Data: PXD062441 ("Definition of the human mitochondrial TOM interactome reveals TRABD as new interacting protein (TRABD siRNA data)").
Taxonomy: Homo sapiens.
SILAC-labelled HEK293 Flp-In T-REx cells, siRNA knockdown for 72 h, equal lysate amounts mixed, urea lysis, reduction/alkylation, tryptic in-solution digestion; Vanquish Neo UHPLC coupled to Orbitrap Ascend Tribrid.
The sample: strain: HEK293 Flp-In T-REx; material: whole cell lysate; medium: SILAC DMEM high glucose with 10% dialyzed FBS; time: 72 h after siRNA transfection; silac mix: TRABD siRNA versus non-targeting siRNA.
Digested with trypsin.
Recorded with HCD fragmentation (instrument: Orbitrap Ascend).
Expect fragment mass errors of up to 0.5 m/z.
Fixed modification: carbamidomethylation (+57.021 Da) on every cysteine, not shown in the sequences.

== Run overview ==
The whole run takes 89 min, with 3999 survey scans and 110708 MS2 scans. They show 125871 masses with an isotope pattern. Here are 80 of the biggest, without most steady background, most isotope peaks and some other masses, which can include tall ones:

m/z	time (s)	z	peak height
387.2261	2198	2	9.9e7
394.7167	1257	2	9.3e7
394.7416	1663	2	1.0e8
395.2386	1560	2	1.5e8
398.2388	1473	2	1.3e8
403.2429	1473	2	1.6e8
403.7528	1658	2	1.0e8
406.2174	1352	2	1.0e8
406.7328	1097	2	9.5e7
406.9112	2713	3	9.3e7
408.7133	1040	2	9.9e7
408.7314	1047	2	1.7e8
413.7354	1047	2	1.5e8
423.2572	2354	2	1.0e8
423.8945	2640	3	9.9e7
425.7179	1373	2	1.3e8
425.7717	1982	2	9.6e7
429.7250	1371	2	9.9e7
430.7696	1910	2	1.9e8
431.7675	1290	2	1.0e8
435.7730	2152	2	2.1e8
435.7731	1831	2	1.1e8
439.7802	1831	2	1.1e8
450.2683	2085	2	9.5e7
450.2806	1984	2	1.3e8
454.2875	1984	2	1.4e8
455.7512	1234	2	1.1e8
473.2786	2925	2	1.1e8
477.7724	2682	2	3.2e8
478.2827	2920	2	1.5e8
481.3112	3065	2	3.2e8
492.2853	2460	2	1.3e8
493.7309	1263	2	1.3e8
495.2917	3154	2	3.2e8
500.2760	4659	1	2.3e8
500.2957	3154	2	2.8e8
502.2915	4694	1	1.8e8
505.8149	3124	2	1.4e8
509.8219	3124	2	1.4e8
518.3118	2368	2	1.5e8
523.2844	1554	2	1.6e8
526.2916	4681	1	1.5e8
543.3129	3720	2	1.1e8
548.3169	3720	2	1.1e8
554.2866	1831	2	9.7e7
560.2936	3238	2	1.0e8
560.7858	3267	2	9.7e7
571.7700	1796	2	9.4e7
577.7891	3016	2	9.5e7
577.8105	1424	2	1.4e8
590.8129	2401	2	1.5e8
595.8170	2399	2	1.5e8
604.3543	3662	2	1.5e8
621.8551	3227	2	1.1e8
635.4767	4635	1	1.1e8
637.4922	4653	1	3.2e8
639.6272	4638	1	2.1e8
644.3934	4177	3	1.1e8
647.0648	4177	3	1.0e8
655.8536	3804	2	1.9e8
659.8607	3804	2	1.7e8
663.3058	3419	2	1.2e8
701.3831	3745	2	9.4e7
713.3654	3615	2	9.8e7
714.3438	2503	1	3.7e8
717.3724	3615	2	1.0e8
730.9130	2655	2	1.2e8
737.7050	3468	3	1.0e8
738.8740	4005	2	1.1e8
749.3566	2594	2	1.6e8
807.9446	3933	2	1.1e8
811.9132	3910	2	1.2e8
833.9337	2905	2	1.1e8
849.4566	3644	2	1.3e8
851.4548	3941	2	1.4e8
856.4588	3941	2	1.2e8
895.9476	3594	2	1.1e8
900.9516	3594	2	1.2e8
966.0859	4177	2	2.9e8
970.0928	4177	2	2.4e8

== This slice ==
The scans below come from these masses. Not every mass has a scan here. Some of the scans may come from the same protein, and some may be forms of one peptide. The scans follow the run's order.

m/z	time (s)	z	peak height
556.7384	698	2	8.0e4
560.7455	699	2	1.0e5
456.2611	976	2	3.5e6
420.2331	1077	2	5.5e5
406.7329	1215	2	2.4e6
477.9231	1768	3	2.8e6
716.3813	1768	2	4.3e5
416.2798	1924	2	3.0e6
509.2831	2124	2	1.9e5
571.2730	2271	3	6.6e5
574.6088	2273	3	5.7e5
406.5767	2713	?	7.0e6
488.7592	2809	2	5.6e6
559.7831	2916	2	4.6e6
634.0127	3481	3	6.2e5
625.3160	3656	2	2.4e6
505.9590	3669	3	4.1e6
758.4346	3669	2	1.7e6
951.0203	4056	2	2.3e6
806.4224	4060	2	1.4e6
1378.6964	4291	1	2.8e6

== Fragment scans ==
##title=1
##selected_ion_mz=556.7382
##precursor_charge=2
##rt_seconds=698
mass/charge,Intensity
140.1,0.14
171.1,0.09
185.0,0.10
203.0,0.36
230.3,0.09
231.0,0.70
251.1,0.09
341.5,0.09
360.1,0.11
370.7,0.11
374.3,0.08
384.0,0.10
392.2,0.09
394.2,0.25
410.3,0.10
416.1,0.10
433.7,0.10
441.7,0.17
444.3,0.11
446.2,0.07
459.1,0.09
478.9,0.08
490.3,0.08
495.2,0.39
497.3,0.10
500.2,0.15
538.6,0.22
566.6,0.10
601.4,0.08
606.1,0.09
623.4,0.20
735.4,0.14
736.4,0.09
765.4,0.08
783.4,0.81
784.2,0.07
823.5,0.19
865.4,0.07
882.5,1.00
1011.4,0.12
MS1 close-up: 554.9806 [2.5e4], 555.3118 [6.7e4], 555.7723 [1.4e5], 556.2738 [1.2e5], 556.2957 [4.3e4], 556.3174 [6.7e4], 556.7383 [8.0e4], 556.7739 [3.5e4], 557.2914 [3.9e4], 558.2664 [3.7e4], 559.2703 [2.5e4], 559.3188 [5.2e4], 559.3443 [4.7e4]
Peak assignments:
- 203.0: a2+
- 231.0: b2+
- 392.2: y6++
- 394.2: y3+
- 441.7: y7++
- 490.3: b4+
- 495.2: y4+
- 623.4: y5+
- 765.4: y6-H2O+
- 783.4: y6+
- 784.2: y6+ 13C
- 865.4: y7-NH3+
- 882.5: y7+
- 1011.4: y8+
Putative peptide: TEVCQTCSK
Estimated confidence: confident
Lower-ranked matches: -
From: Pre-mRNA-splicing factor RBM22 (RBM22, Q9NW64)

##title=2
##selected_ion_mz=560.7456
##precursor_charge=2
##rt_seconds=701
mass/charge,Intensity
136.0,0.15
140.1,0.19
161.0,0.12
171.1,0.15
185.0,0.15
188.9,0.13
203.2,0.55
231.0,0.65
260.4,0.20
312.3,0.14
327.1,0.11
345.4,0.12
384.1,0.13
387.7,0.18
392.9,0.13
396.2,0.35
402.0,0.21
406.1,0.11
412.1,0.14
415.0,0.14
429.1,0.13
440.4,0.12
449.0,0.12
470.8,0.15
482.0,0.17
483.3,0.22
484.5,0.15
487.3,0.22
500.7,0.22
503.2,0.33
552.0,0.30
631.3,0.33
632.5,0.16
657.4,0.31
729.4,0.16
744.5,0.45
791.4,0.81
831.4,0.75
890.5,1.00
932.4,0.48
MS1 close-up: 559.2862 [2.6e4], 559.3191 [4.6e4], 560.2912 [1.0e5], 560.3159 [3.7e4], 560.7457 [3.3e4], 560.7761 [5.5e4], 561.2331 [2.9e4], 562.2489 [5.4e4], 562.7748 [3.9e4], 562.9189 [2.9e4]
Against scan 1, the neutral mass is about 8.01 Da heavier. The peaks in common include that scan's b2+. Shifted by that mass, divided by the ion's charge: that scan's y4+ to 503.2, y5+ to 631.3, y6+ to 791.4, y6++ to 396.2, y7+ to 890.5.
Peak assignments:
- 203.2: a2+
- 231.0: b2+
- 384.1: y3-H2O+
- 396.2: y6++
- 503.2: y4+
- 552.0: parent-H2O++
- 631.3: y5+
- 632.5: y5+ 13C
- 791.4: y6+
- 890.5: y7+
Putative peptide: TEVCQTCSK(+8)
Estimated confidence: confident
Lower-ranked matches: -
From: Pre-mRNA-splicing factor RBM22 (RBM22, Q9NW64)

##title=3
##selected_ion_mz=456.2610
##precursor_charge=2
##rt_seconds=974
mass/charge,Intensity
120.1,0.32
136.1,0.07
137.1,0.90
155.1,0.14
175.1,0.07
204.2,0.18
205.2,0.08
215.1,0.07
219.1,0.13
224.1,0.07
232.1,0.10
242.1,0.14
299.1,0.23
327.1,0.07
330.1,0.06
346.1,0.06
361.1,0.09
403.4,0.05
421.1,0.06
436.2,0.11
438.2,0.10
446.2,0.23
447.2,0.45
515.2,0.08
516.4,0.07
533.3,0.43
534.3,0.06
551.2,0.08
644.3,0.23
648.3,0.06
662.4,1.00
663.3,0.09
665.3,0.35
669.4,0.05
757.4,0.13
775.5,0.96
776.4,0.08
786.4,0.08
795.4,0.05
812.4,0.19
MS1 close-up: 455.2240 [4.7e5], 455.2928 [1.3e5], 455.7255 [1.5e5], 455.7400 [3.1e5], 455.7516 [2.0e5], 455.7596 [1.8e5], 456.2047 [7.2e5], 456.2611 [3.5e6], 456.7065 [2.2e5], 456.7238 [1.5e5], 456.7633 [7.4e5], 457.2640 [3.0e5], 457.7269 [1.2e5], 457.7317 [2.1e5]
Peak assignments:
- 120.1: immonium F
- 137.1: y1-H2O+
- 155.1: y1+
- 232.1: b2-H2O+
- 242.1: y2+
- 299.1: y3+
- 361.1: b3-H2O+
- 446.2: y4+
- 447.2: parent-H2O++
- 515.2: y5-H2O+
- 533.3: y5+
- 534.3: y5+ 13C
- 644.3: y6-H2O+
- 662.4: y6+
- 663.3: y6+ 13C
- 757.4: b7+
- 775.5: y7+
- 776.4: y7+ 13C
Putative peptide: K(+8)IESFGSK(+8)
Estimated confidence: confident
Lower-ranked matches: -
From: Peptidyl-prolyl cis-trans isomerase F, mitochondrial (PPIF, P30405)

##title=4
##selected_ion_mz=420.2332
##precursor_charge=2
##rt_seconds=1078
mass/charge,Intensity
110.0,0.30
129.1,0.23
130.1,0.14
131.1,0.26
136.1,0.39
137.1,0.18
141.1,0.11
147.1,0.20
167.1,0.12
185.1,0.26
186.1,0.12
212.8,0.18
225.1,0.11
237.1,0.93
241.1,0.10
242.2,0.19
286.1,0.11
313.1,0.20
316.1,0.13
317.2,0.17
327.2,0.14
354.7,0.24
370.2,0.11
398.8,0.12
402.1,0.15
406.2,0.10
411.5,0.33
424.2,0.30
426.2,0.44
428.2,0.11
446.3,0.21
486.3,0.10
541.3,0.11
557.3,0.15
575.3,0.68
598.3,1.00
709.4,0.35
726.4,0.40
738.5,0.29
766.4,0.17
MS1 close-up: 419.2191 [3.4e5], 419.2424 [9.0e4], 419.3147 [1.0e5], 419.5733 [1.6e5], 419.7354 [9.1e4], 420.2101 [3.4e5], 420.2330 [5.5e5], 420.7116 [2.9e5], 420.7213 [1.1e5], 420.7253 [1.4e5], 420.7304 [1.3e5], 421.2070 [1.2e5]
Peak assignments:
- 167.1: y1-H2O+
- 185.1: y1+
- 225.1: b2-NH3+ or y2-NH3+
- 242.2: y2+ or b2+
- 313.1: y3+
- 411.5: parent-H2O++
- 426.2: y4+
- 541.3: y5+
- 598.3: y6+
- 709.4: y7-NH3+
- 726.4: y7+
Putative peptide: IQGDLAGR(+10)
Estimated confidence: confident
Lower-ranked matches: -
From: Junctional adhesion molecule C (JAM3, Q9BX67)

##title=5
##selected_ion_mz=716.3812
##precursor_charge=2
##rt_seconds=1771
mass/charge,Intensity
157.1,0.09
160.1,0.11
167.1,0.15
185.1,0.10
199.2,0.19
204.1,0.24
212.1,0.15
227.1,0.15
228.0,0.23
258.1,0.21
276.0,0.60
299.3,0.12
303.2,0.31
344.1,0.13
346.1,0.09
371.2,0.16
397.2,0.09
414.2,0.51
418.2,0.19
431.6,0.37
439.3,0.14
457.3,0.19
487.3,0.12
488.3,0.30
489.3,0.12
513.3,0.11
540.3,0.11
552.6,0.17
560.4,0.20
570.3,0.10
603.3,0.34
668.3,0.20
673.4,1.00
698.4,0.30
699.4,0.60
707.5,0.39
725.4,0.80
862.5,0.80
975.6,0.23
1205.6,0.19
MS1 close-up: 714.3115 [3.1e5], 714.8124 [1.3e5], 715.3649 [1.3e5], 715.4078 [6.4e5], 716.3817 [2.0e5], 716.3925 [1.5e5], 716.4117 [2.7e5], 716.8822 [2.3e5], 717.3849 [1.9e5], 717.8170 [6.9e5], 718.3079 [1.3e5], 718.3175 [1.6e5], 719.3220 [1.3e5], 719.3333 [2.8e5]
Peak assignments:
- 167.1: y1-H2O+
- 185.1: y1+
- 199.2: a2+
- 227.1: b2+
- 431.6: y10++
- 439.3: b4-H2O+
- 457.3: b4+
- 488.3: y11++
- 540.3: y6+
- 570.3: b5+
- 603.3: y13++
- 668.3: y8+
- 725.4: y9+
- 862.5: y10+
- 975.6: y11+
- 1205.6: y13+
Putative peptide: LLTEIHGGAGGPSGR(+10)
Estimated confidence: confident
Lower-ranked matches: -
From: Ubiquitin-conjugating enzyme E2 S (UBE2S, Q16763)

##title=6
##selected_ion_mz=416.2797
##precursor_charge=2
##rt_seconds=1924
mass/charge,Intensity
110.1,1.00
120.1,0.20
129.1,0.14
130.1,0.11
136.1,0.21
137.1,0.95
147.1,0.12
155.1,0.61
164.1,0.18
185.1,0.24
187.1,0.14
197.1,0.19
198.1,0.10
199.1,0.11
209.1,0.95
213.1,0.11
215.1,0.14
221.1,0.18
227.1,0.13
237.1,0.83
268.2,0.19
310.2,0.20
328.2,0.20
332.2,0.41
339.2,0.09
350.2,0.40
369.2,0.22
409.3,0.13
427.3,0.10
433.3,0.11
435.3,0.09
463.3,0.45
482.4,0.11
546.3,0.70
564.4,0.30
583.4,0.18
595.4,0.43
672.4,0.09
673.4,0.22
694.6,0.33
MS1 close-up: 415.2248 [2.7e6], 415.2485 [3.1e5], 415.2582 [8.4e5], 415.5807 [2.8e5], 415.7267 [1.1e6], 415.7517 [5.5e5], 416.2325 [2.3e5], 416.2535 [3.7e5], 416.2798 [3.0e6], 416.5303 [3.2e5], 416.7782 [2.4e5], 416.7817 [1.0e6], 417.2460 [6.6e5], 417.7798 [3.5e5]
Peak assignments:
- 137.1: y1-H2O+
- 155.1: y1+
- 209.1: a2+
- 237.1: b2+
- 268.2: y2+
- 332.2: b3-H2O+
- 350.2: b3+
- 369.2: y3+
- 435.3: a4+
- 463.3: b4+
- 482.4: y4+
- 546.3: b5-H2O+
- 564.4: b5+
- 595.4: y5+
- 694.6: y6+
Putative peptide: HVLLTIK(+8)
Estimated confidence: confident
Lower-ranked matches: -
From: Ubiquitin-conjugating enzyme E2 S (UBE2S, Q16763) (or a close relative)

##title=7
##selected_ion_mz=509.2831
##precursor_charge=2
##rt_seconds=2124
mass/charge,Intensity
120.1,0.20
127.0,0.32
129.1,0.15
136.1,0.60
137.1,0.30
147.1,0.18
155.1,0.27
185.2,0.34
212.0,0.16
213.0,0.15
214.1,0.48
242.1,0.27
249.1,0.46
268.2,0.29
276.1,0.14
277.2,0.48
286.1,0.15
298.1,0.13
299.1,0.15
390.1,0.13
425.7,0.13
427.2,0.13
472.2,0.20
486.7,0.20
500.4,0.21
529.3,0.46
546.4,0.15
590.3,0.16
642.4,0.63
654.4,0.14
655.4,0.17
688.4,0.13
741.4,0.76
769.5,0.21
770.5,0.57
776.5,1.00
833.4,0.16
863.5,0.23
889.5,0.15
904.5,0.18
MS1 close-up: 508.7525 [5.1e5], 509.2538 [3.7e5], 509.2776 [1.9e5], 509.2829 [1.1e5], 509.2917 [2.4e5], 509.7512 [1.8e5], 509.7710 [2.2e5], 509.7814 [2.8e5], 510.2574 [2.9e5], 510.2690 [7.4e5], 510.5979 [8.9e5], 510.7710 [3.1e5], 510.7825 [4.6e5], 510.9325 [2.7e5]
Peak assignments:
- 136.1: immonium Y
- 185.2: y1+
- 249.1: a2+
- 277.2: b2+
- 472.2: y4+
- 500.4: parent-H2O++
- 529.3: y5+
- 546.4: b5+
- 642.4: y6+
- 741.4: y7+
- 833.4: b8+
- 904.5: y8+
Putative peptide: LYVIGTGER(+10)
Estimated confidence: confident
Lower-ranked matches: -
From: NudC domain-containing protein 1 (NUDCD1, Q96RS6)

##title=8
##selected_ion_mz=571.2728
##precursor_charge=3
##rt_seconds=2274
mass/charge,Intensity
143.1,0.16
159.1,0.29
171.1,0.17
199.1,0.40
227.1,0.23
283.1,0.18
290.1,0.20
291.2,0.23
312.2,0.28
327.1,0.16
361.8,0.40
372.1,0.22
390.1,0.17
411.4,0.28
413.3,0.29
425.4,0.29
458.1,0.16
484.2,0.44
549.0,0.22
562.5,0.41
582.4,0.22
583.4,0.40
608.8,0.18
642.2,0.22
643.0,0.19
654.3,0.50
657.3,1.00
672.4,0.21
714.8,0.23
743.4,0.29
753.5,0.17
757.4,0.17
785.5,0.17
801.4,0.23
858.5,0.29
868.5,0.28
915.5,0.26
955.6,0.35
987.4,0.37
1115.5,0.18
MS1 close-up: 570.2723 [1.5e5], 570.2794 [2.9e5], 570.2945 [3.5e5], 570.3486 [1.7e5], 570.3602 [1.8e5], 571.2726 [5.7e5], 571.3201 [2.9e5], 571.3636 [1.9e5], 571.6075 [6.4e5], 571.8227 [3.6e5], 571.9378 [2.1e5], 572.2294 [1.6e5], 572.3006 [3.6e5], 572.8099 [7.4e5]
Peak assignments:
- 171.1: b2+
- 312.2: y2+
- 413.3: y3+
- 484.2: y4+
- 583.4: y5+
- 608.8: y10++
- 657.3: y11++
- 714.8: y12++
- 743.4: y6+
- 858.5: y7+
- 987.4: y8+
- 1115.5: y9+
Putative peptide: LGLDPTQEDCVATHR
Estimated confidence: confident
Lower-ranked matches: -
From: Hexokinase-2 (HK2, P52789)

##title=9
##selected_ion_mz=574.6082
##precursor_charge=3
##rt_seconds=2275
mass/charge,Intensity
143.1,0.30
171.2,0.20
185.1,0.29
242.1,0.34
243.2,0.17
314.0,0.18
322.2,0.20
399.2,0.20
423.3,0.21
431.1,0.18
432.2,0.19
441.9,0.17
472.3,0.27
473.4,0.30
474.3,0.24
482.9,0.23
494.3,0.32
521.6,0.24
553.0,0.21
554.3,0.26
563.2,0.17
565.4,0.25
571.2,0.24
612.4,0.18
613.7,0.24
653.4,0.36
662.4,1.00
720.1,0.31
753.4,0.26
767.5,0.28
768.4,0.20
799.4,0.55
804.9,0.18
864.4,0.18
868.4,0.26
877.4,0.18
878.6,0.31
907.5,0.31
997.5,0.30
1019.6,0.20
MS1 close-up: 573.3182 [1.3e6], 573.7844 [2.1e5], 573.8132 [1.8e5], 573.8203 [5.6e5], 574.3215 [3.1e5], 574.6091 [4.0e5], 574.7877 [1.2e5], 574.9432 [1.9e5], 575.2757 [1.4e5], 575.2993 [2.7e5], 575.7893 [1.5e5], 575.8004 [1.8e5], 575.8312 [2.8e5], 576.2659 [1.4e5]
Against scan 8, this peptide measures about 10.01 Da heavier. Shared peaks include scan 8's b2+. Moved by the same mass: scan 8's y2+ to 322.2, y3+ to 423.3, y4+ to 494.3, y6+ to 753.4, y7+ to 868.4.
Peak assignments:
- 171.2: b2+
- 185.1: y1+
- 322.2: y2+
- 399.2: b4+
- 423.3: y3+
- 494.3: y4+
- 554.3: y9-H2O++
- 563.2: y9++
- 565.4: b10++
- 613.7: y10++
- 653.4: y11-H2O++
- 662.4: y11++
- 720.1: y12++
- 753.4: y6+
- 767.5: y13-H2O++
- 804.9: y14++
- 868.4: y7+
- 997.5: y8+
Putative peptide: LGLDPTQEDCVATHR(+10)
Estimated confidence: confident
Lower-ranked matches: -
From: Hexokinase-2 (HK2, P52789)

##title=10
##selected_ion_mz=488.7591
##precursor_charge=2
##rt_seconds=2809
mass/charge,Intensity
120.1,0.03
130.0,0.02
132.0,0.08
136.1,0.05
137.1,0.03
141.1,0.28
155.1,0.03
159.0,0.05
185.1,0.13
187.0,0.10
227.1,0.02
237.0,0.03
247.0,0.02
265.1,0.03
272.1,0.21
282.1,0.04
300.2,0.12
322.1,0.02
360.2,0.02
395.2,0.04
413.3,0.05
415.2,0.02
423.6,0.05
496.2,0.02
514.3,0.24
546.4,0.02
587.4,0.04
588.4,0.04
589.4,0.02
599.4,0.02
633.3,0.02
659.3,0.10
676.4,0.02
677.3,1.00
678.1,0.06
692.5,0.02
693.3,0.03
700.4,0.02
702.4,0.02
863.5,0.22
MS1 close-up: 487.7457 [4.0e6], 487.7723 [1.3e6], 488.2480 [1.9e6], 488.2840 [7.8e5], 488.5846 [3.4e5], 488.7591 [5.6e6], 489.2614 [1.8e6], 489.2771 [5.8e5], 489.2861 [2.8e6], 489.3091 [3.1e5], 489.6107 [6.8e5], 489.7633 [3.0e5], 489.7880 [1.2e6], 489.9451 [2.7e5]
Peak assignments:
- 136.1: immonium Y
- 159.0: immonium W
- 185.1: y1+
- 272.1: a2+
- 300.2: y2+ or b2+
- 395.2: y3-H2O+
- 413.3: y3+
- 496.2: y4-H2O+
- 514.3: y4+
- 546.4: b4-H2O+
- 659.3: y5-H2O+ or b5-H2O+
- 677.3: y5+
- 863.5: y6+
Putative peptide: LWYTLDR(+10)
Estimated confidence: confident
Lower-ranked matches: -
From: NADH-cytochrome b5 reductase 3 (CYB5R3, P00387) (or a close relative)

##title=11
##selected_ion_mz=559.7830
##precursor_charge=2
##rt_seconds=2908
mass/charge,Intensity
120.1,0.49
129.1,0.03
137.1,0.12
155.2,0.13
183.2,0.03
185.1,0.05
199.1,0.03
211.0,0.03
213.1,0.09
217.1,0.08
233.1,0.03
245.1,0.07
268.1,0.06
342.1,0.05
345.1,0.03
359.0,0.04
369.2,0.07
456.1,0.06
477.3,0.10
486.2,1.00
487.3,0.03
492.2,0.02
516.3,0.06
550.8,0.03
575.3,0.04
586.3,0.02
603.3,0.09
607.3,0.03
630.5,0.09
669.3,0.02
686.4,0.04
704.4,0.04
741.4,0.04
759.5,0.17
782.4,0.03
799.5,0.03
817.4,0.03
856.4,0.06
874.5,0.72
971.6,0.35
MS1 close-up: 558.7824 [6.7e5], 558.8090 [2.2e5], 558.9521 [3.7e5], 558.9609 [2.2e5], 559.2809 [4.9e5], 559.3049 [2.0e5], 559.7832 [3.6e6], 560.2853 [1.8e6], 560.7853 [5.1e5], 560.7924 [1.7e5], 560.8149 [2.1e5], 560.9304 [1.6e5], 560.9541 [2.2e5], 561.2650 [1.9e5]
Peak assignments:
- 137.1: y1-H2O+
- 155.2: y1+
- 217.1: a2+
- 245.1: b2+
- 268.1: y2+
- 342.1: b3-H2O+
- 369.2: y3+
- 477.3: y8-H2O++
- 486.2: y8++
- 516.3: y4+
- 550.8: parent-H2O++
- 575.3: a5+
- 586.3: b5-NH3+
- 603.3: b5+
- 630.5: y5+
- 741.4: y6-H2O+
- 759.5: y6+
- 856.4: y7-H2O+
- 874.5: y7+
- 971.6: y8+
Putative peptide: FPDENFTLK(+8)
Estimated confidence: confident
Lower-ranked matches: -
From: Peptidyl-prolyl cis-trans isomerase F, mitochondrial (PPIF, P30405)

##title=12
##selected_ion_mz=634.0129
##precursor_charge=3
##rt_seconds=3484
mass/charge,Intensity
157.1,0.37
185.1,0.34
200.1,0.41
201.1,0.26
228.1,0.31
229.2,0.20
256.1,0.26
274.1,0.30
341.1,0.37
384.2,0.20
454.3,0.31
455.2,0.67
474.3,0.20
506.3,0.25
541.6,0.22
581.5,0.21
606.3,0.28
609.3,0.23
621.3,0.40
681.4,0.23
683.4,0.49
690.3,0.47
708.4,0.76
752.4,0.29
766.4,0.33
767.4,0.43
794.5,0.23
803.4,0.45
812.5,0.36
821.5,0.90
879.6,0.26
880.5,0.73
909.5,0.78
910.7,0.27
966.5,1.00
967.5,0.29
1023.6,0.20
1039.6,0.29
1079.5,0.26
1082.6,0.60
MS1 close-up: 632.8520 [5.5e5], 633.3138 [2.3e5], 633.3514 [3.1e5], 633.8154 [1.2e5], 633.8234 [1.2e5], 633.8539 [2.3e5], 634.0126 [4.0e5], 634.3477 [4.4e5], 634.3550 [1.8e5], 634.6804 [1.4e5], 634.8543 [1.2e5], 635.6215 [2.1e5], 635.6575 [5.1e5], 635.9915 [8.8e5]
Peak assignments:
- 341.1: y3+
- 454.3: y4+
- 506.3: b5+
- 609.3: b12++
- 621.3: b6+
- 683.4: y6+
- 690.3: b7-H2O+
- 708.4: b7+
- 794.5: y7-H2O+
- 812.5: y7+
- 821.5: b8+
- 909.5: y8+
- 910.7: y8+ 13C
- 966.5: y9+
- 967.5: y9+ 13C
- 1079.5: y10+
Putative peptide: HLVGVDSLIGPETQIGEK(+8)
Estimated confidence: confident
Lower-ranked matches: -
From: Translation initiation factor eIF2B subunit gamma (EIF2B3, Q9NR50)

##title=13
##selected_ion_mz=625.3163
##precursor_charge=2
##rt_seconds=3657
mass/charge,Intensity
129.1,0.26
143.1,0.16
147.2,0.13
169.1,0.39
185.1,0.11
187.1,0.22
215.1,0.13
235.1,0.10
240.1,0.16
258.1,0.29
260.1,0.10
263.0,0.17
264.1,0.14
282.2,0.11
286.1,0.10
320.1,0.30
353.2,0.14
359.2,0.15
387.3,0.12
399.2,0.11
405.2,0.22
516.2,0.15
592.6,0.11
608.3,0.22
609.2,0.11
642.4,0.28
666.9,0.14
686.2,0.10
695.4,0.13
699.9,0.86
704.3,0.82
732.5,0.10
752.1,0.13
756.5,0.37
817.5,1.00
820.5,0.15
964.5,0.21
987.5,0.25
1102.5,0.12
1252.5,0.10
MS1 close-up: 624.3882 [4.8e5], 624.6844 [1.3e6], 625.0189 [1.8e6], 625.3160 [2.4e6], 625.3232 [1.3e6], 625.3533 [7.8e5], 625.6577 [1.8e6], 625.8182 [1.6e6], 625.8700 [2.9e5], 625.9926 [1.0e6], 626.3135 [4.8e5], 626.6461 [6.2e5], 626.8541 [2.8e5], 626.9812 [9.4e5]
Peak assignments:
- 185.1: y1+
- 235.1: a2+
- 263.0: b2+
- 282.2: y2+
- 320.1: b3+
- 405.2: a4+
- 516.2: y4+
- 704.3: y6+
- 817.5: y7+
- 987.5: y9+
- 1102.5: y10+
Putative peptide: FDGILGMAYPR(+10)
Estimated confidence: confident
Lower-ranked matches: -
From: Cathepsin D (CTSD, P07339)

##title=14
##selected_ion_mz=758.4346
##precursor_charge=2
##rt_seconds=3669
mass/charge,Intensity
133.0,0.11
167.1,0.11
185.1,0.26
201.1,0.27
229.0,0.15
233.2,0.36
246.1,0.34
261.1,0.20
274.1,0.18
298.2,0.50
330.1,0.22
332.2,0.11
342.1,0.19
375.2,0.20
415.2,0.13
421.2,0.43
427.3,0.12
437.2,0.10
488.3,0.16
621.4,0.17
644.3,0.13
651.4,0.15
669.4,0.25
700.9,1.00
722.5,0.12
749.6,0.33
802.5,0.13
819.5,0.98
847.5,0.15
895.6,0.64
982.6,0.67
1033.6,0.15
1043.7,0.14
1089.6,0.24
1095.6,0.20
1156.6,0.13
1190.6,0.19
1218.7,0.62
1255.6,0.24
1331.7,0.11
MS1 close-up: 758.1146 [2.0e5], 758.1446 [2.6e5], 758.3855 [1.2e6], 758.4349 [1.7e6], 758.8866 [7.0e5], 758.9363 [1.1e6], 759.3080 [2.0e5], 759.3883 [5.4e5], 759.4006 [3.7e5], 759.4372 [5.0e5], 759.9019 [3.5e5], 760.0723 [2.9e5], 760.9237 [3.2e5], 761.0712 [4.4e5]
Peak assignments:
- 167.1: y1-H2O+
- 185.1: y1+
- 201.1: a2+
- 229.0: b2+
- 298.2: y2+
- 342.1: b3+
- 427.3: y3+
- 437.2: b4-H2O+
- 621.4: b5+
- 644.3: y10++
- 651.4: y5-H2O+
- 669.4: y5+
- 700.9: y11++
- 749.6: parent-H2O++
- 847.5: b7+
- 895.6: y7+
- 1089.6: b9+
- 1156.6: y9-H2O+
- 1190.6: a10+
- 1218.7: b10+
- 1331.7: b11+
Putative peptide: DILLR(+10)PELEELR(+10)
Estimated confidence: confident
Lower-ranked matches: -
From: NADH-cytochrome b5 reductase 3 (CYB5R3, P00387)

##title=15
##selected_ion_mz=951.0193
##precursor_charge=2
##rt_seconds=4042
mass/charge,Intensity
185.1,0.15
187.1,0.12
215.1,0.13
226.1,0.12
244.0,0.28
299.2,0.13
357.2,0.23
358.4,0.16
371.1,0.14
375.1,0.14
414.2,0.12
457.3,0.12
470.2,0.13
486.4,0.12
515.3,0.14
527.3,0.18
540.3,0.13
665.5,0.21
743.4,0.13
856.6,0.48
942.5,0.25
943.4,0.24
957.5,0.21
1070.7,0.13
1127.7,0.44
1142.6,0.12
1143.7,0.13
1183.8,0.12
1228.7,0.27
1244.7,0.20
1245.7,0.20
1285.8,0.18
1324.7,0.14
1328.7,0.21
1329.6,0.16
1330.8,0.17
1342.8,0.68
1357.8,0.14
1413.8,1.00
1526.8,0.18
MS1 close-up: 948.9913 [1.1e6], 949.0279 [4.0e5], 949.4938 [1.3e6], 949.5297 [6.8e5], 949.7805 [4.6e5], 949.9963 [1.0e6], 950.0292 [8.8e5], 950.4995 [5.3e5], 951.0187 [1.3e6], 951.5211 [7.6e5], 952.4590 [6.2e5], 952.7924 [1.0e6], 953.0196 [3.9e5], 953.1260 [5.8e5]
Peak assignments:
- 187.1: b2+
- 226.1: b3-H2O+
- 244.0: b3+
- 357.2: b4-H2O+
- 375.1: b4+
- 470.2: b5-H2O+
- 515.3: y4+
- 856.6: y7+
- 957.5: y8+
- 1070.7: y9+
- 1127.7: y10+
- 1142.6: b13+
- 1228.7: y11+
- 1245.7: a14+
- 1285.8: y12+
- 1324.7: y13-H2O+
- 1342.8: y13+
- 1413.8: y14+
- 1526.8: y15+
Putative peptide: SVGMIAGGTGITPMLQVIR
Estimated confidence: confident
Lower-ranked matches: -
From: NADH-cytochrome b5 reductase 3 (CYB5R3, P00387)

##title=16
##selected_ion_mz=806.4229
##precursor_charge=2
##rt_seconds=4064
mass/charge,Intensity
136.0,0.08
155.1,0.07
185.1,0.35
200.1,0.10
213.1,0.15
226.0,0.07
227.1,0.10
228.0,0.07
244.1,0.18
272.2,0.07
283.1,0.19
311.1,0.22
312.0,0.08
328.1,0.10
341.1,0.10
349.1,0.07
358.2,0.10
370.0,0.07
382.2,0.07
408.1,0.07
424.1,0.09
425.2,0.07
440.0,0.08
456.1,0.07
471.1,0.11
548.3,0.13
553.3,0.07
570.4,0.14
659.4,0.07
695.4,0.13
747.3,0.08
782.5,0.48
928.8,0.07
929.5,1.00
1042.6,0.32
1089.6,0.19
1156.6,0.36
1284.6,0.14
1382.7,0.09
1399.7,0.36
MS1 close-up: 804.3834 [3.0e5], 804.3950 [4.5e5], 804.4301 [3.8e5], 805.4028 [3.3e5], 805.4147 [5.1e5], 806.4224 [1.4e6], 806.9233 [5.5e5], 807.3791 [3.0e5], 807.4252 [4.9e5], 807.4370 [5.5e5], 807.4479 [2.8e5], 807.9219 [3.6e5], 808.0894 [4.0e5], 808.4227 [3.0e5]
Peak assignments:
- 136.0: immonium Y
- 185.1: y1+ or a2+
- 213.1: b2+
- 272.2: y2+
- 328.1: b3+
- 548.3: y4+
- 553.3: b5-NH3+
- 570.4: b5+
- 695.4: y5+
- 782.5: y6+
- 929.5: y7+
- 1042.6: y8+
- 1156.6: y9+
- 1284.6: y10+
- 1382.7: y11-NH3+
- 1399.7: y11+
Putative peptide: LVDQNIFSFYLSR(+10)
Estimated confidence: confident
Lower-ranked matches: -
From: Cathepsin D (CTSD, P07339)

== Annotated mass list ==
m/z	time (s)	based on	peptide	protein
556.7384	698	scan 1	TEVCQTCSK	RBM22
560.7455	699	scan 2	TEVCQTCSK(+8)	RBM22
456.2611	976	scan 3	K(+8)IESFGSK(+8)	PPIF
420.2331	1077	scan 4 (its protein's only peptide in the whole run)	IQGDLAGR(+10)	JAM3 (rests on one peptide)
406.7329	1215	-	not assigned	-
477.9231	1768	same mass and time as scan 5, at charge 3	LLTEIHGGAGGPSGR(+10)	UBE2S
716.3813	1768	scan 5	LLTEIHGGAGGPSGR(+10)	UBE2S
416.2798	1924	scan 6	HVLLTIK(+8)	UBE2S (or a close relative)
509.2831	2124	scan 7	LYVIGTGER(+10)	NUDCD1
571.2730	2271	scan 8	LGLDPTQEDCVATHR	HK2
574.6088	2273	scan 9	LGLDPTQEDCVATHR(+10)	HK2
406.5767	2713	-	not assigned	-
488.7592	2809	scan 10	LWYTLDR(+10)	CYB5R3 (or a close relative)
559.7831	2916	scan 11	FPDENFTLK(+8)	PPIF
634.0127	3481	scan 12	HLVGVDSLIGPETQIGEK(+8)	EIF2B3
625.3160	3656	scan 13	FDGILGMAYPR(+10)	CTSD
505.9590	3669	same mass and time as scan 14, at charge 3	DILLR(+10)PELEELR(+10)	CYB5R3
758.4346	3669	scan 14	DILLR(+10)PELEELR(+10)	CYB5R3
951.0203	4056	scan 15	SVGMIAGGTGITPMLQVIR	CYB5R3
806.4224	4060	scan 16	LVDQNIFSFYLSR(+10)	CTSD
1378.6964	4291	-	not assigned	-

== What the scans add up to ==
- Scans 3 and 11: 2 peptides of Peptidyl-prolyl cis-trans isomerase F, mitochondrial (PPIF, P30405). These scans cover residues 125-133 and 183-190 of its 207 residues.
- Scans 5 and 6: 2 peptides of Ubiquitin-conjugating enzyme E2 S (UBE2S, Q16763). These scans cover residues 111-117 and 150-164 of its 222 residues. 1 of the peptides could also come from a close relative.
- Scans 10, 14 and 15: 3 peptides of NADH-cytochrome b5 reductase 3 (CYB5R3, P00387). These scans cover residues 174-192, 215-226 and 235-241 of its 301 residues. 1 of the peptides could also come from a close relative.
- Scans 13 and 16: 2 peptides of Cathepsin D (CTSD, P07339). These scans cover residues 195-205 and 223-235 of its 412 residues.